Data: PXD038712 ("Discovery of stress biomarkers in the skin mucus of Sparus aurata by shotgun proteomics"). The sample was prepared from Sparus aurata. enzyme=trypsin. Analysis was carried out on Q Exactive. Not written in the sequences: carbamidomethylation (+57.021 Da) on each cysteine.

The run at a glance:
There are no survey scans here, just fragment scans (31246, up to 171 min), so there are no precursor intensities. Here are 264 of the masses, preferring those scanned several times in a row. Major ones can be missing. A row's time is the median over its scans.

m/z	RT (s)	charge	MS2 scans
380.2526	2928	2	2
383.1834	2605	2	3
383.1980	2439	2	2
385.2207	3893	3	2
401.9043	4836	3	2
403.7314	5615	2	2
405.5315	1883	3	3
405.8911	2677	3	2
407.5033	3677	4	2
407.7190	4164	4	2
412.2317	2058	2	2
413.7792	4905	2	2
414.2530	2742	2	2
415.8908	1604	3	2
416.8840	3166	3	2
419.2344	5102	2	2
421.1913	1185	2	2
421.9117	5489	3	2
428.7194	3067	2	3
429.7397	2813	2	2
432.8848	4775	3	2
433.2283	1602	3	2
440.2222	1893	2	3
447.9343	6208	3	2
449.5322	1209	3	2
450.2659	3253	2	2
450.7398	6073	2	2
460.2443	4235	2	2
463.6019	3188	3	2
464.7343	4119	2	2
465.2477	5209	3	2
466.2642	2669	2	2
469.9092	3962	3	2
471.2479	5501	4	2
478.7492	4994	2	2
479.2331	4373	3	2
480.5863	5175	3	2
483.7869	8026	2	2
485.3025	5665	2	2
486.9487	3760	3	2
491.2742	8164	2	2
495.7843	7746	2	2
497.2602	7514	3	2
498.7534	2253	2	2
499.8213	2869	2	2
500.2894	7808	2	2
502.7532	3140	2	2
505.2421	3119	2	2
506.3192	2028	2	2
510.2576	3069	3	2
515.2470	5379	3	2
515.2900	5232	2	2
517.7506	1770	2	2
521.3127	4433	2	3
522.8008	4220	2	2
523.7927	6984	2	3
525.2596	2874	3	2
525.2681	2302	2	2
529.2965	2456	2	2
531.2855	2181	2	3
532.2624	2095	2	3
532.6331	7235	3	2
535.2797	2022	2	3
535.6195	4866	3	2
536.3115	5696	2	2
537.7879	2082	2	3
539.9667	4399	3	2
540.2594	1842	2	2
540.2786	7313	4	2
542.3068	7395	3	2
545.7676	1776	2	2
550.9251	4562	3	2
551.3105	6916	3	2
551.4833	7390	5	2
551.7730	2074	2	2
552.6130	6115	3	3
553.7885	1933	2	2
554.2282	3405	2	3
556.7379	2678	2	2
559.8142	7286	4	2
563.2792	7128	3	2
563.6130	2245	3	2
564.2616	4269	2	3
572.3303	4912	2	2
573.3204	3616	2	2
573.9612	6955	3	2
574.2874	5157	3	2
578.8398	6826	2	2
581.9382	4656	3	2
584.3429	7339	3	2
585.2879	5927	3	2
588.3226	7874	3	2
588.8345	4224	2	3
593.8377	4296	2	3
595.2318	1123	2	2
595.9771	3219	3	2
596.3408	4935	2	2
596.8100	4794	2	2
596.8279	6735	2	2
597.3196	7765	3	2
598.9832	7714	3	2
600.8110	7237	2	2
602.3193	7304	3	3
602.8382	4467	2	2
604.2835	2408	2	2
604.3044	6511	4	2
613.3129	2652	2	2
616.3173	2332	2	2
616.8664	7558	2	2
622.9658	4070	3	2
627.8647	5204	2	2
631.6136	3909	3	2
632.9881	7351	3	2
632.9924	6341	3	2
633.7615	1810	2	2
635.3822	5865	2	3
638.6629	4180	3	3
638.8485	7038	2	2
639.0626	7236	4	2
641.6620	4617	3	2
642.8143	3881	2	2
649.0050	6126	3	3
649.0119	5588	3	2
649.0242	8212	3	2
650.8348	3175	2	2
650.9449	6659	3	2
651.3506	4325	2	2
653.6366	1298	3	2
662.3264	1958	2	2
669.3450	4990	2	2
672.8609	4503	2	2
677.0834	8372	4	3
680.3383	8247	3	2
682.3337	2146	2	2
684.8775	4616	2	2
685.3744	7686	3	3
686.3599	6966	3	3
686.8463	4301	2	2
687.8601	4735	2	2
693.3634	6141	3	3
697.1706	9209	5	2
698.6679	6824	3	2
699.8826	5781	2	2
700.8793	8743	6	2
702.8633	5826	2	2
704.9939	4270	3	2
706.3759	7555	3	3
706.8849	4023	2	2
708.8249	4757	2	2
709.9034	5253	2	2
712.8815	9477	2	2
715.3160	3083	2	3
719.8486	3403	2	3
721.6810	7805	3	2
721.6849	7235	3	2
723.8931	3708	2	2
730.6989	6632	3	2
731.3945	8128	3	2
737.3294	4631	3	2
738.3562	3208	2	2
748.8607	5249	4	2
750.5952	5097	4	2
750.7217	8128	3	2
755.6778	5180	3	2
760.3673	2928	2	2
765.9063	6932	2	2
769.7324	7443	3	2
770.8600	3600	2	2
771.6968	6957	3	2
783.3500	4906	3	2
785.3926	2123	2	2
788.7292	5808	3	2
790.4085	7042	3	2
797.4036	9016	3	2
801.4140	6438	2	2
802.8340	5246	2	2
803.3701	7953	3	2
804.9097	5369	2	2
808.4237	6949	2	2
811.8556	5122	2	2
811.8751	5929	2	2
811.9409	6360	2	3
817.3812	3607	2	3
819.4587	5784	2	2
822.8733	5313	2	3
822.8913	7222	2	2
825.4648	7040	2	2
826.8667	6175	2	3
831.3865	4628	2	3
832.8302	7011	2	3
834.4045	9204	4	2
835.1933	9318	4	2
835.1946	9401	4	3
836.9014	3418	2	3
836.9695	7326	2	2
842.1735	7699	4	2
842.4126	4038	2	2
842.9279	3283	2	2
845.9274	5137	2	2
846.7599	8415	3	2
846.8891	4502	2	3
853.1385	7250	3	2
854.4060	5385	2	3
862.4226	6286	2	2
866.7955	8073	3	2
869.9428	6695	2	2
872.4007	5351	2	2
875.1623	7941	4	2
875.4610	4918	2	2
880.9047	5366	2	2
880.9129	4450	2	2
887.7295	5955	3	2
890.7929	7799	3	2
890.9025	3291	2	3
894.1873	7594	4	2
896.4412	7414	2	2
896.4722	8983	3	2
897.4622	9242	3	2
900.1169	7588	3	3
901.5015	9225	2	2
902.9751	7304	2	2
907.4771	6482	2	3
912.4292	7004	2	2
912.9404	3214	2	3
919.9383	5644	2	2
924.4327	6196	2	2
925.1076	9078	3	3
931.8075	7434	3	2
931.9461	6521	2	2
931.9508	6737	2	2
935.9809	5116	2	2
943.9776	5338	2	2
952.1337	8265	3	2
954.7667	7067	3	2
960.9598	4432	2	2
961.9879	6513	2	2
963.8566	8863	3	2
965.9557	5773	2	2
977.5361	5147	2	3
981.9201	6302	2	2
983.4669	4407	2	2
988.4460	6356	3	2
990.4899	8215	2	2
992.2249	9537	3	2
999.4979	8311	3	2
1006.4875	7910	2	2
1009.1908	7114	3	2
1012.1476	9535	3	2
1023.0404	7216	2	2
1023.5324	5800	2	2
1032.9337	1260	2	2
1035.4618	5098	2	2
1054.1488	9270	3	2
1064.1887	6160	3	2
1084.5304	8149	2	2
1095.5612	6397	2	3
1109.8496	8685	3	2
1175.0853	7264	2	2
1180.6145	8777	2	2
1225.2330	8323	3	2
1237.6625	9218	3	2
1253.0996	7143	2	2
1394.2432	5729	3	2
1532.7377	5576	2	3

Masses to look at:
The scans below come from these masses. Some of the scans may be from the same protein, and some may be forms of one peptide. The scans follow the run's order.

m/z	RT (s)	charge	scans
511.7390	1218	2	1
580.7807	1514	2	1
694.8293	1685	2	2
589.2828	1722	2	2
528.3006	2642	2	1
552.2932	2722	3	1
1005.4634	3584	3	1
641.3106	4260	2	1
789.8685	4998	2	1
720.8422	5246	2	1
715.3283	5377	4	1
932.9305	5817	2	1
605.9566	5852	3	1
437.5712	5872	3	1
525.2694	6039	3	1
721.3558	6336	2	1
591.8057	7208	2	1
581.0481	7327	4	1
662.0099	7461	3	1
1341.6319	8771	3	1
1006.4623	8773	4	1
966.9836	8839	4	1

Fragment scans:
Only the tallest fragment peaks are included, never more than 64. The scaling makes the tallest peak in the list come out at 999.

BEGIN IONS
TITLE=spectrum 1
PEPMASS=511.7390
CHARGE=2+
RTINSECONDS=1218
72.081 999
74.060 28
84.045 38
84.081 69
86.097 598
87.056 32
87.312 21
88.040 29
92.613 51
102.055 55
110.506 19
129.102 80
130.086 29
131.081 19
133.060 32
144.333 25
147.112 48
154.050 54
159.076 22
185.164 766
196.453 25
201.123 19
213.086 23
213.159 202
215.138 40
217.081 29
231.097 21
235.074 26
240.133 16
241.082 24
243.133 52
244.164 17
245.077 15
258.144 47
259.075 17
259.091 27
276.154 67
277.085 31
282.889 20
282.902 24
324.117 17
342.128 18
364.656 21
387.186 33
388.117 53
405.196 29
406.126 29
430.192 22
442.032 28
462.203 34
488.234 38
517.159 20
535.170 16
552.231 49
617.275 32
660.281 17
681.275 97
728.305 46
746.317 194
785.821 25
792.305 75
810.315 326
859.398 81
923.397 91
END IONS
Fragment ions: y1 +K at 147.112 | y2 +E at 276.154 | y3 +E at 405.196 | y4 +M[+15.9949] at 552.231 | y5 +E at 681.275 | y6 +E at 810.315 | y7 +L at 923.397 | y7++ at 462.203 | b2 +VL at 213.159 | y1-H2O at 129.102 | y1-NH3 at 130.086 | y2-H2O at 258.144 | y3-H2O at 387.186 | y4-CH4SO at 488.234 | y5-CH4SO at 617.275 | y6-CH4SO at 746.317 | y6-H2O at 792.305 | y7-CH4SO at 859.398 | a2 at 185.164 | internal LE-CO at 215.138 | internal EE-CO at 231.097 | internal EE-H2O at 241.082 | internal LE at 243.133 | internal EM[+15.9949]-H2O at 259.075 | internal EE at 259.091 | internal EM[+15.9949] at 277.085 | internal EEM[+15.9949]-H2O at 388.117 | internal EEM[+15.9949] at 406.126 | internal EEM[+15.9949]E at 535.170 | imm. V at 72.081 | imm. E-H2O at 84.045 | imm. K-NH3 at 84.081 | imm. L/I at 86.097 | imm. E at 102.055
Best candidate: VLEEM[+15.9949]EEK [secure, 99%]
From: G3BP stress granule assembly factor 2b (G3BP2, A0A671WR87)

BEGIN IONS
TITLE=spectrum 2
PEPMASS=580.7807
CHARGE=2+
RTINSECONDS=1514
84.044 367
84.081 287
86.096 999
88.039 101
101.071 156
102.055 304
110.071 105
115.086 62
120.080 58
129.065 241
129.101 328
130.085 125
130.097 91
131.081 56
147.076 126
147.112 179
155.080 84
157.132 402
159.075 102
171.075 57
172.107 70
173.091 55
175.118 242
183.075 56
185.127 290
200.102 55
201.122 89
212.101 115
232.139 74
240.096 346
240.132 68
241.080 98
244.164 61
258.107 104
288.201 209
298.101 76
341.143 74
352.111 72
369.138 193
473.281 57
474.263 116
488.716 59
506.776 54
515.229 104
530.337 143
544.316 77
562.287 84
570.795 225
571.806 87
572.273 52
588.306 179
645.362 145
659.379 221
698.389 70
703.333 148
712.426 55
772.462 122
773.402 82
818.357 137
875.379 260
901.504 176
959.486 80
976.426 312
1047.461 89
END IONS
Fragment ions: y1 +R at 175.118 | y2 +I at 288.201 | y4 +GE at 474.263 | y5 +N at 588.306 | y6 +D at 703.333 | y7 +D at 818.357 | y8 +G at 875.379 | y9 +T at 976.426 | y9++ at 488.716 | y10 +A at 1047.461 | b2 +LA at 185.127 | y10-H2O++ at 515.229 | a2 at 157.132 | imm. E-H2O at 84.044 | imm. L/I at 86.096 | imm. D at 88.039 | imm. E at 102.055
Best candidate: LATGDDNGEIR [secure, 99%]
From: Apoptotic peptidase activating factor 1 (APAF1, A0A671VVD9)

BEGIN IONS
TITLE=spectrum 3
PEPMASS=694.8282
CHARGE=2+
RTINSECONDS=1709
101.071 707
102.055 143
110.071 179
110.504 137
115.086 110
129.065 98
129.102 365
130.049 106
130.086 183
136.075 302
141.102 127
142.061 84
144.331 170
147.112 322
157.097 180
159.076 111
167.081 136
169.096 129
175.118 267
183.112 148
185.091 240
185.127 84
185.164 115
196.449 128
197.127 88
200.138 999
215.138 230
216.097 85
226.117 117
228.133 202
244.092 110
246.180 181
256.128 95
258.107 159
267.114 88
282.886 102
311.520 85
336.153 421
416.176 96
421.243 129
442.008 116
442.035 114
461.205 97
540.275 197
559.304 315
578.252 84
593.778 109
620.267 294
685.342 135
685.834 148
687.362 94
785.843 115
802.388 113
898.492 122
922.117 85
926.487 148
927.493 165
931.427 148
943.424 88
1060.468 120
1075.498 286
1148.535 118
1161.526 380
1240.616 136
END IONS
Fragment ions: y1 +K at 147.112 | y2 +V at 246.180 | y5 +PES at 559.304 | y6 +Q at 687.362 | y7 +D at 802.388 | y8 +E at 931.427 | y9 +E at 1060.468 | y10 +T at 1161.526 | b2 +NI at 228.133 | y1-H2O at 129.102 | y1-NH3 at 130.086 | a2 at 200.138 | imm. Q at 101.071 | imm. E at 102.055
Best candidate: NITEEDQPESVK [secure, 99%]
From: Zinc finger ZZ-type and EF-hand domain containing 1 (ZZEF1, A0A671TZN4)

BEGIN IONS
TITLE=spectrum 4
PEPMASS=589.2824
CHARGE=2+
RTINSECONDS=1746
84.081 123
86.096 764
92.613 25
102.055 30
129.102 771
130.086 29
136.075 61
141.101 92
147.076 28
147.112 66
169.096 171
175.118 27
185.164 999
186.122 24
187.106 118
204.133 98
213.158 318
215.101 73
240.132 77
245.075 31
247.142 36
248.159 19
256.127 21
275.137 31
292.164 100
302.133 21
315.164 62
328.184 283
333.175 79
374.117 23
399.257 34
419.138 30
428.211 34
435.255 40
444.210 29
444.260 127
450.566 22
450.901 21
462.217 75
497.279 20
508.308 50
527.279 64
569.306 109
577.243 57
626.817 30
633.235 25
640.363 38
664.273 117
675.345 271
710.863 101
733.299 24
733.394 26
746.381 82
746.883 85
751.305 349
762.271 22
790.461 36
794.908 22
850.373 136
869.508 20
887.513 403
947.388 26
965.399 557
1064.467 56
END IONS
Fragment ions: y1 +K at 147.112 | y2 +G at 204.133 | y3 +E at 333.175 | y4 +E at 462.217 | y5 +D at 577.243 | y6 +S at 664.273 | y7 +S at 751.305 | y8 +V at 850.373 | y9 +D at 965.399 | y10 +V at 1064.467 | b2 +LV at 213.158 | b3 +D at 328.184 | y1-H2O at 129.102 | y1-NH3 at 130.086 | y2-H2O at 186.122 | y2-NH3 at 187.106 | y3-H2O at 315.164 | y4-H2O at 444.210 | y7-H2O at 733.299 | y9-H2O at 947.388 | a2 at 185.164 | internal VD at 215.101 | internal DE at 245.075 | internal DVS at 302.133 | internal DEE at 374.117 | internal SSDE at 419.138 | imm. K-NH3 at 84.081 | imm. L/I at 86.096 | imm. E at 102.055
Best candidate: LVDVSSDEEGK [secure, 99%]
From: SH3 domain-binding glutamic acid-rich-like protein 3 (zgc:153284, A0A671VR41)

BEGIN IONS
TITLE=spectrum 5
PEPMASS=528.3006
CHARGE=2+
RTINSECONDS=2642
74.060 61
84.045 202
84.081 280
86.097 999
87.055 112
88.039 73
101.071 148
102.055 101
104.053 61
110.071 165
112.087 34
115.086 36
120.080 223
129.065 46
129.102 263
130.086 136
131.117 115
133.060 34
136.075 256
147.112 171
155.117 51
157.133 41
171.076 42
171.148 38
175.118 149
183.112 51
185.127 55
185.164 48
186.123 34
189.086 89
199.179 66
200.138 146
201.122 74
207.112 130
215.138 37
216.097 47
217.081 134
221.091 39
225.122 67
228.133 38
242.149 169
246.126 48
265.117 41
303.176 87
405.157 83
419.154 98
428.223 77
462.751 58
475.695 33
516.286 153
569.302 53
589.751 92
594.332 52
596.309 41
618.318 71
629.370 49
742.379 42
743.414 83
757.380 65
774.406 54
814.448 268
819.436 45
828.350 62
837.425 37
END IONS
Fragment ions: y1 +R at 175.118 | y5 at 516.286 | y6 +L at 629.370 | y7 +N at 743.414 | y8 +A at 814.448 | b2 +IQ at 242.149 | b2-NH3 at 225.122 | internal LGG at 228.133 | imm. Q-NH3 at 84.045 | imm. L/I at 86.097 | imm. N at 87.055 | imm. Q at 101.071 | imm. R-NH3 at 112.087
Best candidate: IQANLGGNLR [secure, 99%]
From: Long-chain-fatty-acid--CoA ligase (acsl2, A0A671VFU4)

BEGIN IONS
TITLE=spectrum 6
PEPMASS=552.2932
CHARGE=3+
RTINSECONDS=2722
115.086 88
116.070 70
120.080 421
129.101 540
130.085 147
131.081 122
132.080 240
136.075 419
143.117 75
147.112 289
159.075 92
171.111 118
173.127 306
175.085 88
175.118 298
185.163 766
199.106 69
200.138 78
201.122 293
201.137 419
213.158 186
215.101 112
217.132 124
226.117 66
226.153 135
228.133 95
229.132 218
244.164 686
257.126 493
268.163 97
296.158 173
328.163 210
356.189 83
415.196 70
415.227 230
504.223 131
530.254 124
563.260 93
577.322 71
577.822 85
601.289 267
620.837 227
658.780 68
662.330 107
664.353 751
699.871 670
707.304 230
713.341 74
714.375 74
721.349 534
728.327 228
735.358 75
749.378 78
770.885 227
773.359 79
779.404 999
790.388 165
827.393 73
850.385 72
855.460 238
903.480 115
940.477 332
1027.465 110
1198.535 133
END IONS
Fragment ions: no assignments
Best candidate: unknown

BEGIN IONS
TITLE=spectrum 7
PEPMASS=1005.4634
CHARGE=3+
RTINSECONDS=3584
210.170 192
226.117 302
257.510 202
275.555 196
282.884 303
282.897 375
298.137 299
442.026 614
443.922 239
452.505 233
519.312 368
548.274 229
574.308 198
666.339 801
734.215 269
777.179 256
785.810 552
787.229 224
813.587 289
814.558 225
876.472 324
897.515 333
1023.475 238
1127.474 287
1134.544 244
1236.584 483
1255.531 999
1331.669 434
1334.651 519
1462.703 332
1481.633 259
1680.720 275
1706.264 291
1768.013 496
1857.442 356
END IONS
Fragment ions: y5 at 519.312 | y9 at 876.472 | y14 at 1334.651 | y15 +Q at 1462.703 | b10 at 1127.474 | b11 +Q at 1255.531 | b13 +PE at 1481.633 | b15 +AQ at 1680.720 | internal PEA at 298.137
Best candidate: KPDELNEEGDQPEAQSNGAESNGVASLTK [probable, 90%]
From: ATP-binding cassette sub-family F member 2 (ABCF2, A0A671YEQ8)

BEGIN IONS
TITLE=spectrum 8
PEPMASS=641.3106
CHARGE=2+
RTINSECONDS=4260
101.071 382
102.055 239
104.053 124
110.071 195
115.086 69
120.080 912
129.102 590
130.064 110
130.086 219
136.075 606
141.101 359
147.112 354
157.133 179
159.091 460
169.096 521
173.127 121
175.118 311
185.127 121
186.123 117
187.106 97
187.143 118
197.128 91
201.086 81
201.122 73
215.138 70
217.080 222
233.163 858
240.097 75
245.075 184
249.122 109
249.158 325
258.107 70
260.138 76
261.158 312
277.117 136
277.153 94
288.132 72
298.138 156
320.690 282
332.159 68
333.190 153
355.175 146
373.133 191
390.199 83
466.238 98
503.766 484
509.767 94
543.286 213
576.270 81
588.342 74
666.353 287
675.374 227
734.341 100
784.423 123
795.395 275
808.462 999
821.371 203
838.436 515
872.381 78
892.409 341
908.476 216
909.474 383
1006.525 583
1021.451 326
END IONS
Fragment ions: y1 +K at 147.112 | y2 +W at 333.190 | y4 +NE at 576.270 | y6 +SA at 734.341 | y7 +S at 821.371 | y8 +A at 892.409 | y9 +E at 1021.451 | b2 +LF at 261.158 | b3 +E at 390.199 | y1-H2O at 129.102 | y1-NH3 at 130.086 | a2 at 233.163 | imm. E at 102.055 | imm. F at 120.080 | imm. W at 159.091
Best candidate: LFEASSANEWK [secure, 99%]
From: Apoptotic peptidase activating factor 1 (APAF1, A0A671VVD9)

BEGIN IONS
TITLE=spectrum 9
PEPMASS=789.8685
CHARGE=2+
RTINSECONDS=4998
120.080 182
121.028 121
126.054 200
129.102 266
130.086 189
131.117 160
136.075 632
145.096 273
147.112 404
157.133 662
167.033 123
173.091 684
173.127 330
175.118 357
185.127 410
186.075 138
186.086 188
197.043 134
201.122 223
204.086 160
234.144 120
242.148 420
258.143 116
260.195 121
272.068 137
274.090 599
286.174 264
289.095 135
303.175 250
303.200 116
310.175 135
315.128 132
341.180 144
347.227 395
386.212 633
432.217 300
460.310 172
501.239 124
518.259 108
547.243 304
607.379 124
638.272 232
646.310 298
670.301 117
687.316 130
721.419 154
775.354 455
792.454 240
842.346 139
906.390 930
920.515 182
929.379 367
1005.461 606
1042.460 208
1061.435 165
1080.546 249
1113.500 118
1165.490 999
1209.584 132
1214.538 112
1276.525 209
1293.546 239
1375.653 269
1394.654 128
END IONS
Fragment ions: y1 +R at 175.118 | y2 +Q at 303.175 | y3 +E at 432.217 | y4 +D at 547.243 | y5 +V at 646.310 | y6 +E at 775.354 | y7 +M at 906.390 | y8 +V at 1005.461 | y9 +C at 1165.490 | y10 +Q at 1293.546 | b2 +TA at 173.091 | b3 +L at 286.174 | y10-NH3 at 1276.525 | y10-H2O++ at 638.272 | a2 at 145.096
Best candidate: TALQCVMEVDEQR [secure, 99%]
From: ATP-binding cassette sub-family F member 2 (ABCF2, A0A671YEQ8)

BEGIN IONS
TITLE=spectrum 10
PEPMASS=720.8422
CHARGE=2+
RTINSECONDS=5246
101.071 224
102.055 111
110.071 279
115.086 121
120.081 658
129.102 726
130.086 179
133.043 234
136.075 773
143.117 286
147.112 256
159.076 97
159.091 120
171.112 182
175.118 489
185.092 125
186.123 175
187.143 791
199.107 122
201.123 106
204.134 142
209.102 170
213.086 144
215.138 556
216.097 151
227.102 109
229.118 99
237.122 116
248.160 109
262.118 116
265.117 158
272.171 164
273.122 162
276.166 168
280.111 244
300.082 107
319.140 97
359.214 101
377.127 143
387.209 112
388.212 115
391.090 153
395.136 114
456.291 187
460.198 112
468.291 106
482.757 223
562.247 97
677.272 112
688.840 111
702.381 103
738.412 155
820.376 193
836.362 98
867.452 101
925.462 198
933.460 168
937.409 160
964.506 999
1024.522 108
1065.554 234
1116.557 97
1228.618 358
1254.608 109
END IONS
Fragment ions: y1 +R at 175.118 | y2 +T at 276.166 | y8 at 820.376 | y9 +L at 933.460 | b3 +CFS at 395.136 | y11-NH3 at 1116.557 | b3-H2O at 377.127 | a1 at 133.043 | a2 at 280.111 | imm. F at 120.081
Best candidate: CFSLLSSSPADTR [probable, 90%]
From: Apoptotic peptidase activating factor 1 (APAF1, A0A671VVD9)

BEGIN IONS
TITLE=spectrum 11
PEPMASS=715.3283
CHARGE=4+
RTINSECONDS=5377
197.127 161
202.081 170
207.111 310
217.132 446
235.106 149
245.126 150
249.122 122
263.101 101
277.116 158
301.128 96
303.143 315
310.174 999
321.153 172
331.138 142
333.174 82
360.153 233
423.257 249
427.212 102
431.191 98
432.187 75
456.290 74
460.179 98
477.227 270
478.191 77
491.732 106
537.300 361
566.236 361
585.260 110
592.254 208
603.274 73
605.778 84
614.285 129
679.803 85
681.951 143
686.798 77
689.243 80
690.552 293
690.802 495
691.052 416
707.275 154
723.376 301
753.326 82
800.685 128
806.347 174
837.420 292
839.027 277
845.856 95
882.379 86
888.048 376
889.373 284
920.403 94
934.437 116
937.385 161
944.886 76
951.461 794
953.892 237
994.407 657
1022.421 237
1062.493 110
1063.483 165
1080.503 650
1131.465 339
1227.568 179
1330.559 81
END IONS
Fragment ions: y3 +GEK at 333.174 | y5 +GS at 477.227 | y6 +D at 592.254 | y7 +D at 707.275 | y8 +V at 806.347 | y9 +M at 937.385 | y10 +G at 994.407 | y11 +H at 1131.465 | y11++ at 566.236 | y13 +AQ at 1330.559 | y17++ at 845.856 | y18++ +S at 889.373 | y19++ +E at 953.892 | y20++ +H at 1022.421 | y20+++ at 681.951 | y22+++ +TL at 753.326 | y24+++ +AA at 800.685 | y25+++ +D at 839.027 | y26+++ +F at 888.048 | y27+++ +P at 920.403 | y27++++ at 690.552 | b2 +VP at 197.127 | y19-H2O++ at 944.886 | internal GSG at 202.081 | internal PFD at 360.153 | internal PFDA at 431.191 | internal PFDAAT at 603.274 | y27++++ isotope at 690.802 | y27++++ 2nd isotope at 691.052
Best candidate: VPFDAATLHESSAMAAQHGMVDDGSGEK [probable, 90%]
From: Gelsolin (GSN, A0A671YZN2)

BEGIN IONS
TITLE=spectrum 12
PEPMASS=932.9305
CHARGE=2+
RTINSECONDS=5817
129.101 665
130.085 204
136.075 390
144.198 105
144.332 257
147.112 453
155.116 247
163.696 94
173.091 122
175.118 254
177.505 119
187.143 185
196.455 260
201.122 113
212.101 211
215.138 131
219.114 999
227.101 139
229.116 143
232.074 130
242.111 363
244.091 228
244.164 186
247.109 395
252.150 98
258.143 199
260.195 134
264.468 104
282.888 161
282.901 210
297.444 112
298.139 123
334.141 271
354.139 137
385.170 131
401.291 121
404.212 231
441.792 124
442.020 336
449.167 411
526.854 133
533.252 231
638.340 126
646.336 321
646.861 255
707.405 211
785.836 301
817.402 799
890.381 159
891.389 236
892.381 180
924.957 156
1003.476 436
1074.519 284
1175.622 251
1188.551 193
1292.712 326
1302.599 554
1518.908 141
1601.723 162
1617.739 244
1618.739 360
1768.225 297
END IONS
Fragment ions: no assignments
Best candidate: unknown

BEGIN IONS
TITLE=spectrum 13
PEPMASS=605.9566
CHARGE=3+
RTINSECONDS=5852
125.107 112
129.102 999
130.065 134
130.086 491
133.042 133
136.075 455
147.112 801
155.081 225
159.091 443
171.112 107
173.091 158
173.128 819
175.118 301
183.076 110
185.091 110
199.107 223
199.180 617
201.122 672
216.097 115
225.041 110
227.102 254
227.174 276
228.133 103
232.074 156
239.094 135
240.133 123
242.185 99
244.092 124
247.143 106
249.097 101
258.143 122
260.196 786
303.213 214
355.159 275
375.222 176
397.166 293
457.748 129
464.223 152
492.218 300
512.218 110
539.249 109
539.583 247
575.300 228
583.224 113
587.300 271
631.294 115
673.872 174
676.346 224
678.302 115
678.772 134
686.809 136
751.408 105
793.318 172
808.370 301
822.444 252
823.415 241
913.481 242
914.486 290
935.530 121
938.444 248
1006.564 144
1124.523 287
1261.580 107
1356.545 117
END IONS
Fragment ions: y1 +K at 147.112 | y2 +L at 260.196 | y3 +D at 375.222 | y5 +AE at 575.300 | y6 +T at 676.346 | y7 +F at 823.415 | y8 +D at 938.444 | y9 +W at 1124.523 | y10 +H at 1261.580 | y10++ at 631.294 | y13++ +PEQ at 808.370 | y13+++ at 539.249 | b2 +LS at 201.122 | y1-H2O at 129.102 | y1-NH3 at 130.086 | y2-H2O at 242.185 | y11-NH3++ at 686.809 | a2 at 173.128 | internal PEQ at 355.159 | internal PEQH at 492.218 | internal PEQHWD at 793.318 | imm. W at 159.091
Best candidate: LSPEQHWDFTAEDLK [secure, 99%]
From: mitogen-activated protein kinase kinase (MAP2K4, A0A671X306)

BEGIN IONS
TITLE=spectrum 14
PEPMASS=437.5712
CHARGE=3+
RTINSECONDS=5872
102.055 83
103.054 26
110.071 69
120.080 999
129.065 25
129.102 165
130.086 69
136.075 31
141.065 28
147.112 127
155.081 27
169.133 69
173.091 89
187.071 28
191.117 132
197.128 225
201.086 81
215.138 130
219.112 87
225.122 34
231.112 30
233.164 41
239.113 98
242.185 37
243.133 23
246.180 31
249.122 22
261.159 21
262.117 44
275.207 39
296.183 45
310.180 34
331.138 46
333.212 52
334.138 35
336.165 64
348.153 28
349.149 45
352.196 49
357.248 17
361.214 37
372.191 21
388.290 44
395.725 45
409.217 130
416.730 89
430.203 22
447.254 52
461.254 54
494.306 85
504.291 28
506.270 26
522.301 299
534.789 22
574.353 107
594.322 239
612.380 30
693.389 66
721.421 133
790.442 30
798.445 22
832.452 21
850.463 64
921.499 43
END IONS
Fragment ions: y1 +K at 147.112 | y2 +K at 275.207 | y3 +L at 388.290 | y5 +GE at 574.353 | y6 +F at 721.421 | y6++ at 361.214 | y7 +E at 850.463 | y8 +A at 921.499 | y8++ at 461.254 | y9++ +F at 534.789 | b2 +EL at 243.133 | y1-H2O at 129.102 | y1-NH3 at 130.086 | y7-H2O at 832.452 | y7-H2O++ at 416.730 | b2-H2O at 225.122 | b3-H2O at 372.191 | a1 at 102.055 | a2 at 215.138 | internal AE-CO at 173.091 | internal GE at 187.071 | internal FA-CO at 191.117 | internal AE at 201.086 | internal FA at 219.112 | internal LF-CO at 233.164 | internal LK at 242.185 | internal LF at 261.159 | internal EFG at 334.138 | internal FAE at 348.153 | imm. F at 120.080
Best candidate: ELFAEFGELKK [secure, 99%]
From: RRM domain-containing protein (LOC115591047, A0A671TNQ9)
Likely co-fragmented peptide: THLGLPVFNSVK [z=3] - b2 at 239.113 | y2 at 246.180 | y3 at 333.212 | b3 at 352.196 | b4 at 409.217 | y4 at 447.254 | b5 at 522.301 | y5 at 594.322 | y6 at 693.389 | y7 at 790.442

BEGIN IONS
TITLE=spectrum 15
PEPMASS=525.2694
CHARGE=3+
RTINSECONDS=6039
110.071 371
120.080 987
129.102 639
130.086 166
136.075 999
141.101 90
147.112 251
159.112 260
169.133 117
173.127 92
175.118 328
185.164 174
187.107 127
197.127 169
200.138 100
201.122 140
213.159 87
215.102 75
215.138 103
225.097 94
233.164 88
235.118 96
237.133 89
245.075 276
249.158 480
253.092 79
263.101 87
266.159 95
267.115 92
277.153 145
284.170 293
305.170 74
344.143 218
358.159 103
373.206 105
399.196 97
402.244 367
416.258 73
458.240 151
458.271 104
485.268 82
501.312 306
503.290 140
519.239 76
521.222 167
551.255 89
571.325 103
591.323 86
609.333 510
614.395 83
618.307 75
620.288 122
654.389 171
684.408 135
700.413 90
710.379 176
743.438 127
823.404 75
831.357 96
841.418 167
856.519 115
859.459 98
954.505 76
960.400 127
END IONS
Fragment ions: y1 +K at 147.112 | y2 +H at 284.170 | y3 +D at 399.196 | y5 +PL at 609.333 | y5++ at 305.170 | y6 +T at 710.379 | y7 +M at 841.418 | y8 +I at 954.505 | b2 +YI at 277.153 | b4 +ED at 521.222 | b5 +V at 620.288 | y1-H2O at 129.102 | y1-NH3 at 130.086 | y2-H2O at 266.159 | y5-H2O at 591.323 | y7-H2O at 823.404 | a2 at 249.158 | internal EDV at 344.143 | internal IED at 358.159 | imm. H at 110.071 | imm. Y at 136.075
Best candidate: YIEDVIMTPLDHK [secure, 99%]
From: 6-pyruvoyl tetrahydrobiopterin synthase (PTS, A0A671V752)

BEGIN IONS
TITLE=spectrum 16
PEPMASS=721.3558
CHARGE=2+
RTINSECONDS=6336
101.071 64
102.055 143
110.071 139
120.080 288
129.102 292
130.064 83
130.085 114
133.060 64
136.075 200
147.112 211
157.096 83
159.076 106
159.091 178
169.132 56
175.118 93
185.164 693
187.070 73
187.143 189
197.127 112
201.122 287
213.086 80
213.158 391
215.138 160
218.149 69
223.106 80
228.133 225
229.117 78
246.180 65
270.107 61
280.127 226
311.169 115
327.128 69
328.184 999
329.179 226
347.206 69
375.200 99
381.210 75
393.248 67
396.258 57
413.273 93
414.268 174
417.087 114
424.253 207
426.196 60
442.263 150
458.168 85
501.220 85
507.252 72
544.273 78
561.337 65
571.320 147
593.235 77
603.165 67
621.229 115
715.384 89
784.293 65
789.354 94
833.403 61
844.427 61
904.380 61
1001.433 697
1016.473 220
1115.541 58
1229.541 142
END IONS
Fragment ions: y1 +K at 147.112 | y2 +A at 218.149 | y3 +Y at 381.210 | y4 +Y at 544.273 | y6 +MN at 789.354 | y7 +D at 904.380 | y8 +P at 1001.433 | y8++ at 501.220 | y10 +DI at 1229.541 | b2 +LV at 213.158 | b3 +D at 328.184 | y1-H2O at 129.102 | y1-NH3 at 130.085 | y2-NH3 at 201.122 | a2 at 185.164 | internal PD at 213.086 | internal DI at 229.117 | internal PDMN at 458.168 | internal PDMNY at 621.229 | internal PDMNYY at 784.293 | imm. Y at 136.075
Best candidate: LVDIPDMNYYAK [secure, 99%]
From: Long-chain-fatty-acid--CoA ligase (acsl2, A0A671VFU4)

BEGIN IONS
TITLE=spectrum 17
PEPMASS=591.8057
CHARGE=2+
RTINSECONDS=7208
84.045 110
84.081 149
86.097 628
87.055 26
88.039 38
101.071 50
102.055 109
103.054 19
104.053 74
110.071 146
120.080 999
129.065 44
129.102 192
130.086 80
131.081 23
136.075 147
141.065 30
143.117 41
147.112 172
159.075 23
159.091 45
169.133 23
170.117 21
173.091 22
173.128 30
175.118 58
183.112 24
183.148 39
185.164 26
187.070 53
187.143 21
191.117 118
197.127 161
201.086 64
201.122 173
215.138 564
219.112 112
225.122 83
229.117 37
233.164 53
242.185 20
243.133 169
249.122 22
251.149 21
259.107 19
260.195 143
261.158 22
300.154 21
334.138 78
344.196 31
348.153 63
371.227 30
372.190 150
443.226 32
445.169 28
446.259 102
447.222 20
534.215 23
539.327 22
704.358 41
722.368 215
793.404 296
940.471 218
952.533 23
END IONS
Relative to scan 14, the neutral mass is about 128.09 Da lighter. The peaks in common include scan 14's b2 and y1. Shifted by that mass: scan 14's y3 to 260.195 (y2 here), y5 to 446.259 (y4 here), y7 to 722.368 (y6 here), y8 to 793.404 (y7 here).
Fragment ions: y1 +K at 147.112 | y2 +L at 260.195 | y4 +GE at 446.259 | y6 +EF at 722.368 | y7 +A at 793.404 | y8 +F at 940.471 | b2 +EL at 243.133 | y1-H2O at 129.102 | y1-NH3 at 130.086 | y2-H2O at 242.185 | y3-H2O at 371.227 | y6-H2O at 704.358 | b2-H2O at 225.122 | b3-H2O at 372.190 | b4-H2O at 443.226 | a1 at 102.055 | a2 at 215.138 | internal GE-CO at 159.075 | internal AE-CO at 173.091 | internal GE at 187.070 | internal FA-CO at 191.117 | internal AE at 201.086 | internal FA at 219.112 | internal LF-CO at 233.164 | internal LF at 261.158 | internal GEL at 300.154 | internal EFG at 334.138 | internal FAE at 348.153 | internal FGEL at 447.222 | imm. E-H2O at 84.045 | imm. K-NH3 at 84.081 | imm. L/I at 86.097 | imm. F at 120.080
Best candidate: ELFAEFGELK [secure, 99%]
From: RRM domain-containing protein (LOC115591047, A0A671TNQ9)

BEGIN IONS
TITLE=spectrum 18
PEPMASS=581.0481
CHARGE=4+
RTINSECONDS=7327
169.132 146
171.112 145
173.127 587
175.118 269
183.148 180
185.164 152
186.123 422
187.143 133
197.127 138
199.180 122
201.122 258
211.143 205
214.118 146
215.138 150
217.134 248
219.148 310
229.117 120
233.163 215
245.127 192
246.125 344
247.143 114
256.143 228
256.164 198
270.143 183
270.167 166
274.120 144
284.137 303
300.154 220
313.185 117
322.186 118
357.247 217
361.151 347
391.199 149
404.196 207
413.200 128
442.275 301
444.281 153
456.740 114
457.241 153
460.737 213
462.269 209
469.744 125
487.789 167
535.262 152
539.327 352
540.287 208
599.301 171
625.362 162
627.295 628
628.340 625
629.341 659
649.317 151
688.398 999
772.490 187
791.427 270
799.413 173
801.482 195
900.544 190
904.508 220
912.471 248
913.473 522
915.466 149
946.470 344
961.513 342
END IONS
Fragment ions: y5 at 625.362 | y5++ at 313.185 | y14++ at 799.413 | b5 at 627.295 | b7++ +PT at 413.200 | b8++ +L at 469.744 | b9++ +M at 535.262 | b11++ +ID at 649.317 | b7-H2O++ at 404.196 | b8-H2O++ at 460.737 | a5 at 599.301
Best candidate: GREFHPTLMIDENGVHELVK [probable, 90%]
From: UDP-N-acetylhexosamine pyrophosphorylase (UAP1, A0A671W0J6)

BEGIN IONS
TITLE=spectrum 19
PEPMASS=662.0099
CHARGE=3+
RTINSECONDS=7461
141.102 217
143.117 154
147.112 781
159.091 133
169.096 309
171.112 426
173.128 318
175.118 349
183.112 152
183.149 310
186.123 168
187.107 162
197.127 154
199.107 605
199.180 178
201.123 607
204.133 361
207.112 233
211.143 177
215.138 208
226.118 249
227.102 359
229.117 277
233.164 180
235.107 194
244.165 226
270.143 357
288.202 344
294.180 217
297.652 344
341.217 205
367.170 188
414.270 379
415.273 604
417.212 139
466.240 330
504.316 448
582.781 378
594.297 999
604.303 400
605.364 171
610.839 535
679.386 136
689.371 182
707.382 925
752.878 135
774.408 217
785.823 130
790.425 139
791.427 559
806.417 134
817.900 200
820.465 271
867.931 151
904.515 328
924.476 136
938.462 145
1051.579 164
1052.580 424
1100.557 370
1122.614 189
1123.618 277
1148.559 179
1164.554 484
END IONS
Fragment ions: y1 +K at 147.112 | y2 +F at 294.180 | y3++ +L at 204.133 | y4 +P at 504.316 | y5 +T at 605.364 | y7 +GE at 791.427 | y8 +M[+15.9949] at 938.462 | y10 +PE at 1164.554 | y10++ at 582.781 | b3 +HTQ at 367.170 | b4 +V at 466.240 | b5 +Q at 594.297 | b5++ at 297.652 | b6 +I at 707.382 | b7 +L at 820.465 | y10-CH4SO at 1100.557 | b6-H2O at 689.371 | a6 at 679.386 | internal VQI at 341.217
Best candidate: HTQVQILPEM[+15.9949]GETPLFK [secure, 99%]
From: Gelsolin (GSN, A0A671YZN2)

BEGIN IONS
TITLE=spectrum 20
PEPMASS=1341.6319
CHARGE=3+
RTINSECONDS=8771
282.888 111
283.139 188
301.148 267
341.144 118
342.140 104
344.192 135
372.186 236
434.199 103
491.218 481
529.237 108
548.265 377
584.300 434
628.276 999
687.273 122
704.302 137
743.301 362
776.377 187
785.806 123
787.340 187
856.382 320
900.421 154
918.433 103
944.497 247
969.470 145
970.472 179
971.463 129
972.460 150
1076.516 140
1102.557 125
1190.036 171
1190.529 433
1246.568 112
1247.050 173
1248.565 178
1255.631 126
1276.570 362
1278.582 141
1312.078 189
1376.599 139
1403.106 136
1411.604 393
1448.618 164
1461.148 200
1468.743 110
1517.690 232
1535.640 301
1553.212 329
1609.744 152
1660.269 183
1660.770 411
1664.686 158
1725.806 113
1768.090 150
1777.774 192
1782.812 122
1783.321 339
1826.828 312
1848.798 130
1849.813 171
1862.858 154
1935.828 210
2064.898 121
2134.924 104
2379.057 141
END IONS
Fragment ions: y4 at 434.199 | y5 +G at 491.218 | y6 +H at 628.276 | y7 +D at 743.301 | y8 +L at 856.382 | y9 +I at 969.470 | y11 +CF at 1276.570 | y13 +GD at 1448.618 | y14 +S at 1535.640 | y15 +E at 1664.686 | y16 +L at 1777.774 | y17 +A at 1848.798 | y18 +S at 1935.828 | y20 +AQ at 2134.924 | y22 +PF at 2379.057 | y22++ at 1190.036 | y23++ +N at 1247.050 | y26++ +AEE at 1411.604 | y27++ +V at 1461.148 | y28++ +L at 1517.690 | y29++ +A at 1553.212 | y30++ +I at 1609.744 | y31++ +T at 1660.269 | y32++ +M at 1725.806 | y34++ +GG at 1782.812 | b3 +VSN at 301.148 | b4 +A at 372.186 | b8 at 704.302 | b10 +TI at 918.433 | b12 +AL at 1102.557 | y26-NH3++ at 1403.106 | b3-H2O at 283.139 | b8-NH3 at 687.273 | b9-H2O at 787.340 | b10-H2O at 900.421 | b11-H2O at 971.463 | b14-NH3 at 1255.631 | a4 at 344.192 | internal ENP at 341.144 | b11-H2O isotope at 972.460 | y22++ isotope at 1190.529 | y31++ isotope at 1660.770 | y34++ isotope at 1783.321 | y17 isotope at 1849.813
Best candidate: VSNASGGMTIALVAEENPFAQSALESGDCFILDHGSDGR [probable, 90%]
From: Gelsolin (GSN, A0A671YZN2)

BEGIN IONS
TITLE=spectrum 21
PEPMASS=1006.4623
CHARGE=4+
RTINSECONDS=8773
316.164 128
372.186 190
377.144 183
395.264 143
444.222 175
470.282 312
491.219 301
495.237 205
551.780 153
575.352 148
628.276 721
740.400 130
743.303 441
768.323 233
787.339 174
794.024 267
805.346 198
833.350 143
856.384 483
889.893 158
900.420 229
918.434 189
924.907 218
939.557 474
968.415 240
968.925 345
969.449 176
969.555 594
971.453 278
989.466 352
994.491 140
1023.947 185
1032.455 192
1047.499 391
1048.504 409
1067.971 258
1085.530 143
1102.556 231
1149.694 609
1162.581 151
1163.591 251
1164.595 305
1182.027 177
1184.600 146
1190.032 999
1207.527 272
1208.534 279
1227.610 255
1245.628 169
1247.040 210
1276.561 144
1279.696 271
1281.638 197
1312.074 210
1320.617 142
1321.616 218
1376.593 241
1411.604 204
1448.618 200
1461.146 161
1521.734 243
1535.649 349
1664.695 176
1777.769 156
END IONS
The same neutral mass as scan 20, at another charge and at about the same time. The peaks in common include that scan's y13, y14, y15, y16, y22++, y23++, y26++ and y27++.
Fragment ions: y5 at 491.219 | y6 +H at 628.276 | y7 +D at 743.303 | y8 +L at 856.384 | y11 +CFI at 1276.561 | y13 +GD at 1448.618 | y14 +S at 1535.649 | y14++ at 768.323 | y15 +E at 1664.695 | y16 +L at 1777.769 | y17++ +A at 924.907 | y18++ +S at 968.415 | y19++ +Q at 1032.455 | y20++ +A at 1067.971 | y22++ +PF at 1190.032 | y23++ +N at 1247.040 | y26++ +AEE at 1411.604 | y27++ +V at 1461.146 | b4 at 372.186 | b9 at 805.346 | b10 +I at 918.434 | b11 +A at 989.466 | b12 +L at 1102.556 | y19-NH3++ at 1023.947 | b9-H2O at 787.339 | b10-H2O at 900.420 | b11-H2O at 971.453 | b12-NH3 at 1085.530 | b13-NH3 at 1184.600 | internal PFA at 316.164 | internal PFAQ at 444.222
Best candidate: VSNASGGMTIALVAEENPFAQSALESGDCFILDHGSDGR [probable, 90%]
From: Gelsolin (GSN, A0A671YZN2)

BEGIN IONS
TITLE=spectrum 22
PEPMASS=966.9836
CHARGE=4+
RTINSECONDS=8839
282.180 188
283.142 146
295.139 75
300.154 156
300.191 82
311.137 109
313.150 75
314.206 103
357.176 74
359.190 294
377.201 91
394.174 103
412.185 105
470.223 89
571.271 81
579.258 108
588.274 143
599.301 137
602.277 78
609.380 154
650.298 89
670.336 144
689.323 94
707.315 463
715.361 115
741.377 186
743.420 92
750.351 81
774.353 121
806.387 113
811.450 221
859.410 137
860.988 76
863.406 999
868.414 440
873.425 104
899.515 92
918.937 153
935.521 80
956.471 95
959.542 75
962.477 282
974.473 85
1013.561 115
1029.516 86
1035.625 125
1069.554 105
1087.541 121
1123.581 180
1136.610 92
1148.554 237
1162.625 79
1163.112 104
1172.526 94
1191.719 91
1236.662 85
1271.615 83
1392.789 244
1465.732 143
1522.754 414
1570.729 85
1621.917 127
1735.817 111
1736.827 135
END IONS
Fragment ions: y3 +TEK at 377.201 | y5 +SD at 579.258 | y6 +A at 650.298 | y7 +G at 707.315 | y8 +V at 806.387 | y9 +G at 863.406 | y10 +V at 962.477 | y11 +W at 1148.554 | y17 at 1735.817 | y17++ at 868.414 | y18++ +T at 918.937 | b3 +AVE at 300.154 | b6 +LDA at 599.301 | b7 +A at 670.336 | b8 +A at 741.377 | b10 +SQ at 956.471 | b11 +L at 1069.554 | b16 at 1570.729 | y3-H2O at 359.190 | y17-H2O++ at 859.410 | internal TPGG at 313.150 | internal LVT at 314.206 | internal PGGTFQ at 588.274 | y17 isotope at 1736.827
Best candidate: AVELDAAASQLNSNDAFVLVTPGGTFQWVGVGASDTEK [probable, 90%]
From: Gelsolin (GSN, A0A671YZN2)

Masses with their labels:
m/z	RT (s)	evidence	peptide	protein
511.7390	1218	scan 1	VLEEM[+15.9949]EEK	G3BP2
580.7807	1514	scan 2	LATGDDNGEIR	APAF1
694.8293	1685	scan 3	NITEEDQPESVK	ZZEF1
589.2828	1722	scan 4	LVDVSSDEEGK	SH3 domain-binding glutamic acid-rich-like protein 3 (A0A671VR41)
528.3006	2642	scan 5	IQANLGGNLR	acsl2
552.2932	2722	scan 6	unknown	-
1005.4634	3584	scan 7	KPDELNEEGDQPEAQSNGAESNGVASLTK	ABCF2
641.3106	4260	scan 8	LFEASSANEWK	APAF1
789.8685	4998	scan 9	TALQCVMEVDEQR	ABCF2
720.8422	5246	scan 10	CFSLLSSSPADTR	APAF1
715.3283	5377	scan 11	VPFDAATLHESSAMAAQHGMVDDGSGEK	GSN
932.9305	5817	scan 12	unknown	-
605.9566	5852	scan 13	LSPEQHWDFTAEDLK	MAP2K4
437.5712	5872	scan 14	ELFAEFGELKK	RRM domain-containing protein (A0A671TNQ9)
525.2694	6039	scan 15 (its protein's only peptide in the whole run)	YIEDVIMTPLDHK	PTS (rests on one peptide)
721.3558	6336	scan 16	LVDIPDMNYYAK	acsl2
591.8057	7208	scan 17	ELFAEFGELK	RRM domain-containing protein (A0A671TNQ9)
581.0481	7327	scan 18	GREFHPTLMIDENGVHELVK	UAP1
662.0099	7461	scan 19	HTQVQILPEM[+15.9949]GETPLFK	GSN
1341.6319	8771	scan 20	VSNASGGMTIALVAEENPFAQSALESGDCFILDHGSDGR	GSN
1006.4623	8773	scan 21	VSNASGGMTIALVAEENPFAQSALESGDCFILDHGSDGR	GSN
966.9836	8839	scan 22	AVELDAAASQLNSNDAFVLVTPGGTFQWVGVGASDTEK	GSN

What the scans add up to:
- Scans 2, 8 and 10: 3 peptides of Apoptotic peptidase activating factor 1 (APAF1, A0A671VVD9). These scans cover residues 774-784, 995-1007 and 1088-1098 of its 1195 residues.
- Scans 5 and 16: 2 peptides of Long-chain-fatty-acid--CoA ligase (acsl2, A0A671VFU4). These scans cover residues 438-447 and 509-520 of its 716 residues.
- Scans 7 and 9: 2 peptides of ATP-binding cassette sub-family F member 2 (ABCF2, A0A671YEQ8). These scans cover residues 85-113 and 212-224 of its 671 residues.
- Scans 11, 19, 20, 21 and 22: 4 peptides of Gelsolin (GSN, A0A671YZN2). These scans cover residues 292-330, 363-379, 409-436 and 567-604 of its 770 residues.
- Scans 14 and 17: 2 peptides of RRM domain-containing protein (LOC115591047, A0A671TNQ9). These scans cover residues 119-129 of its 264 residues.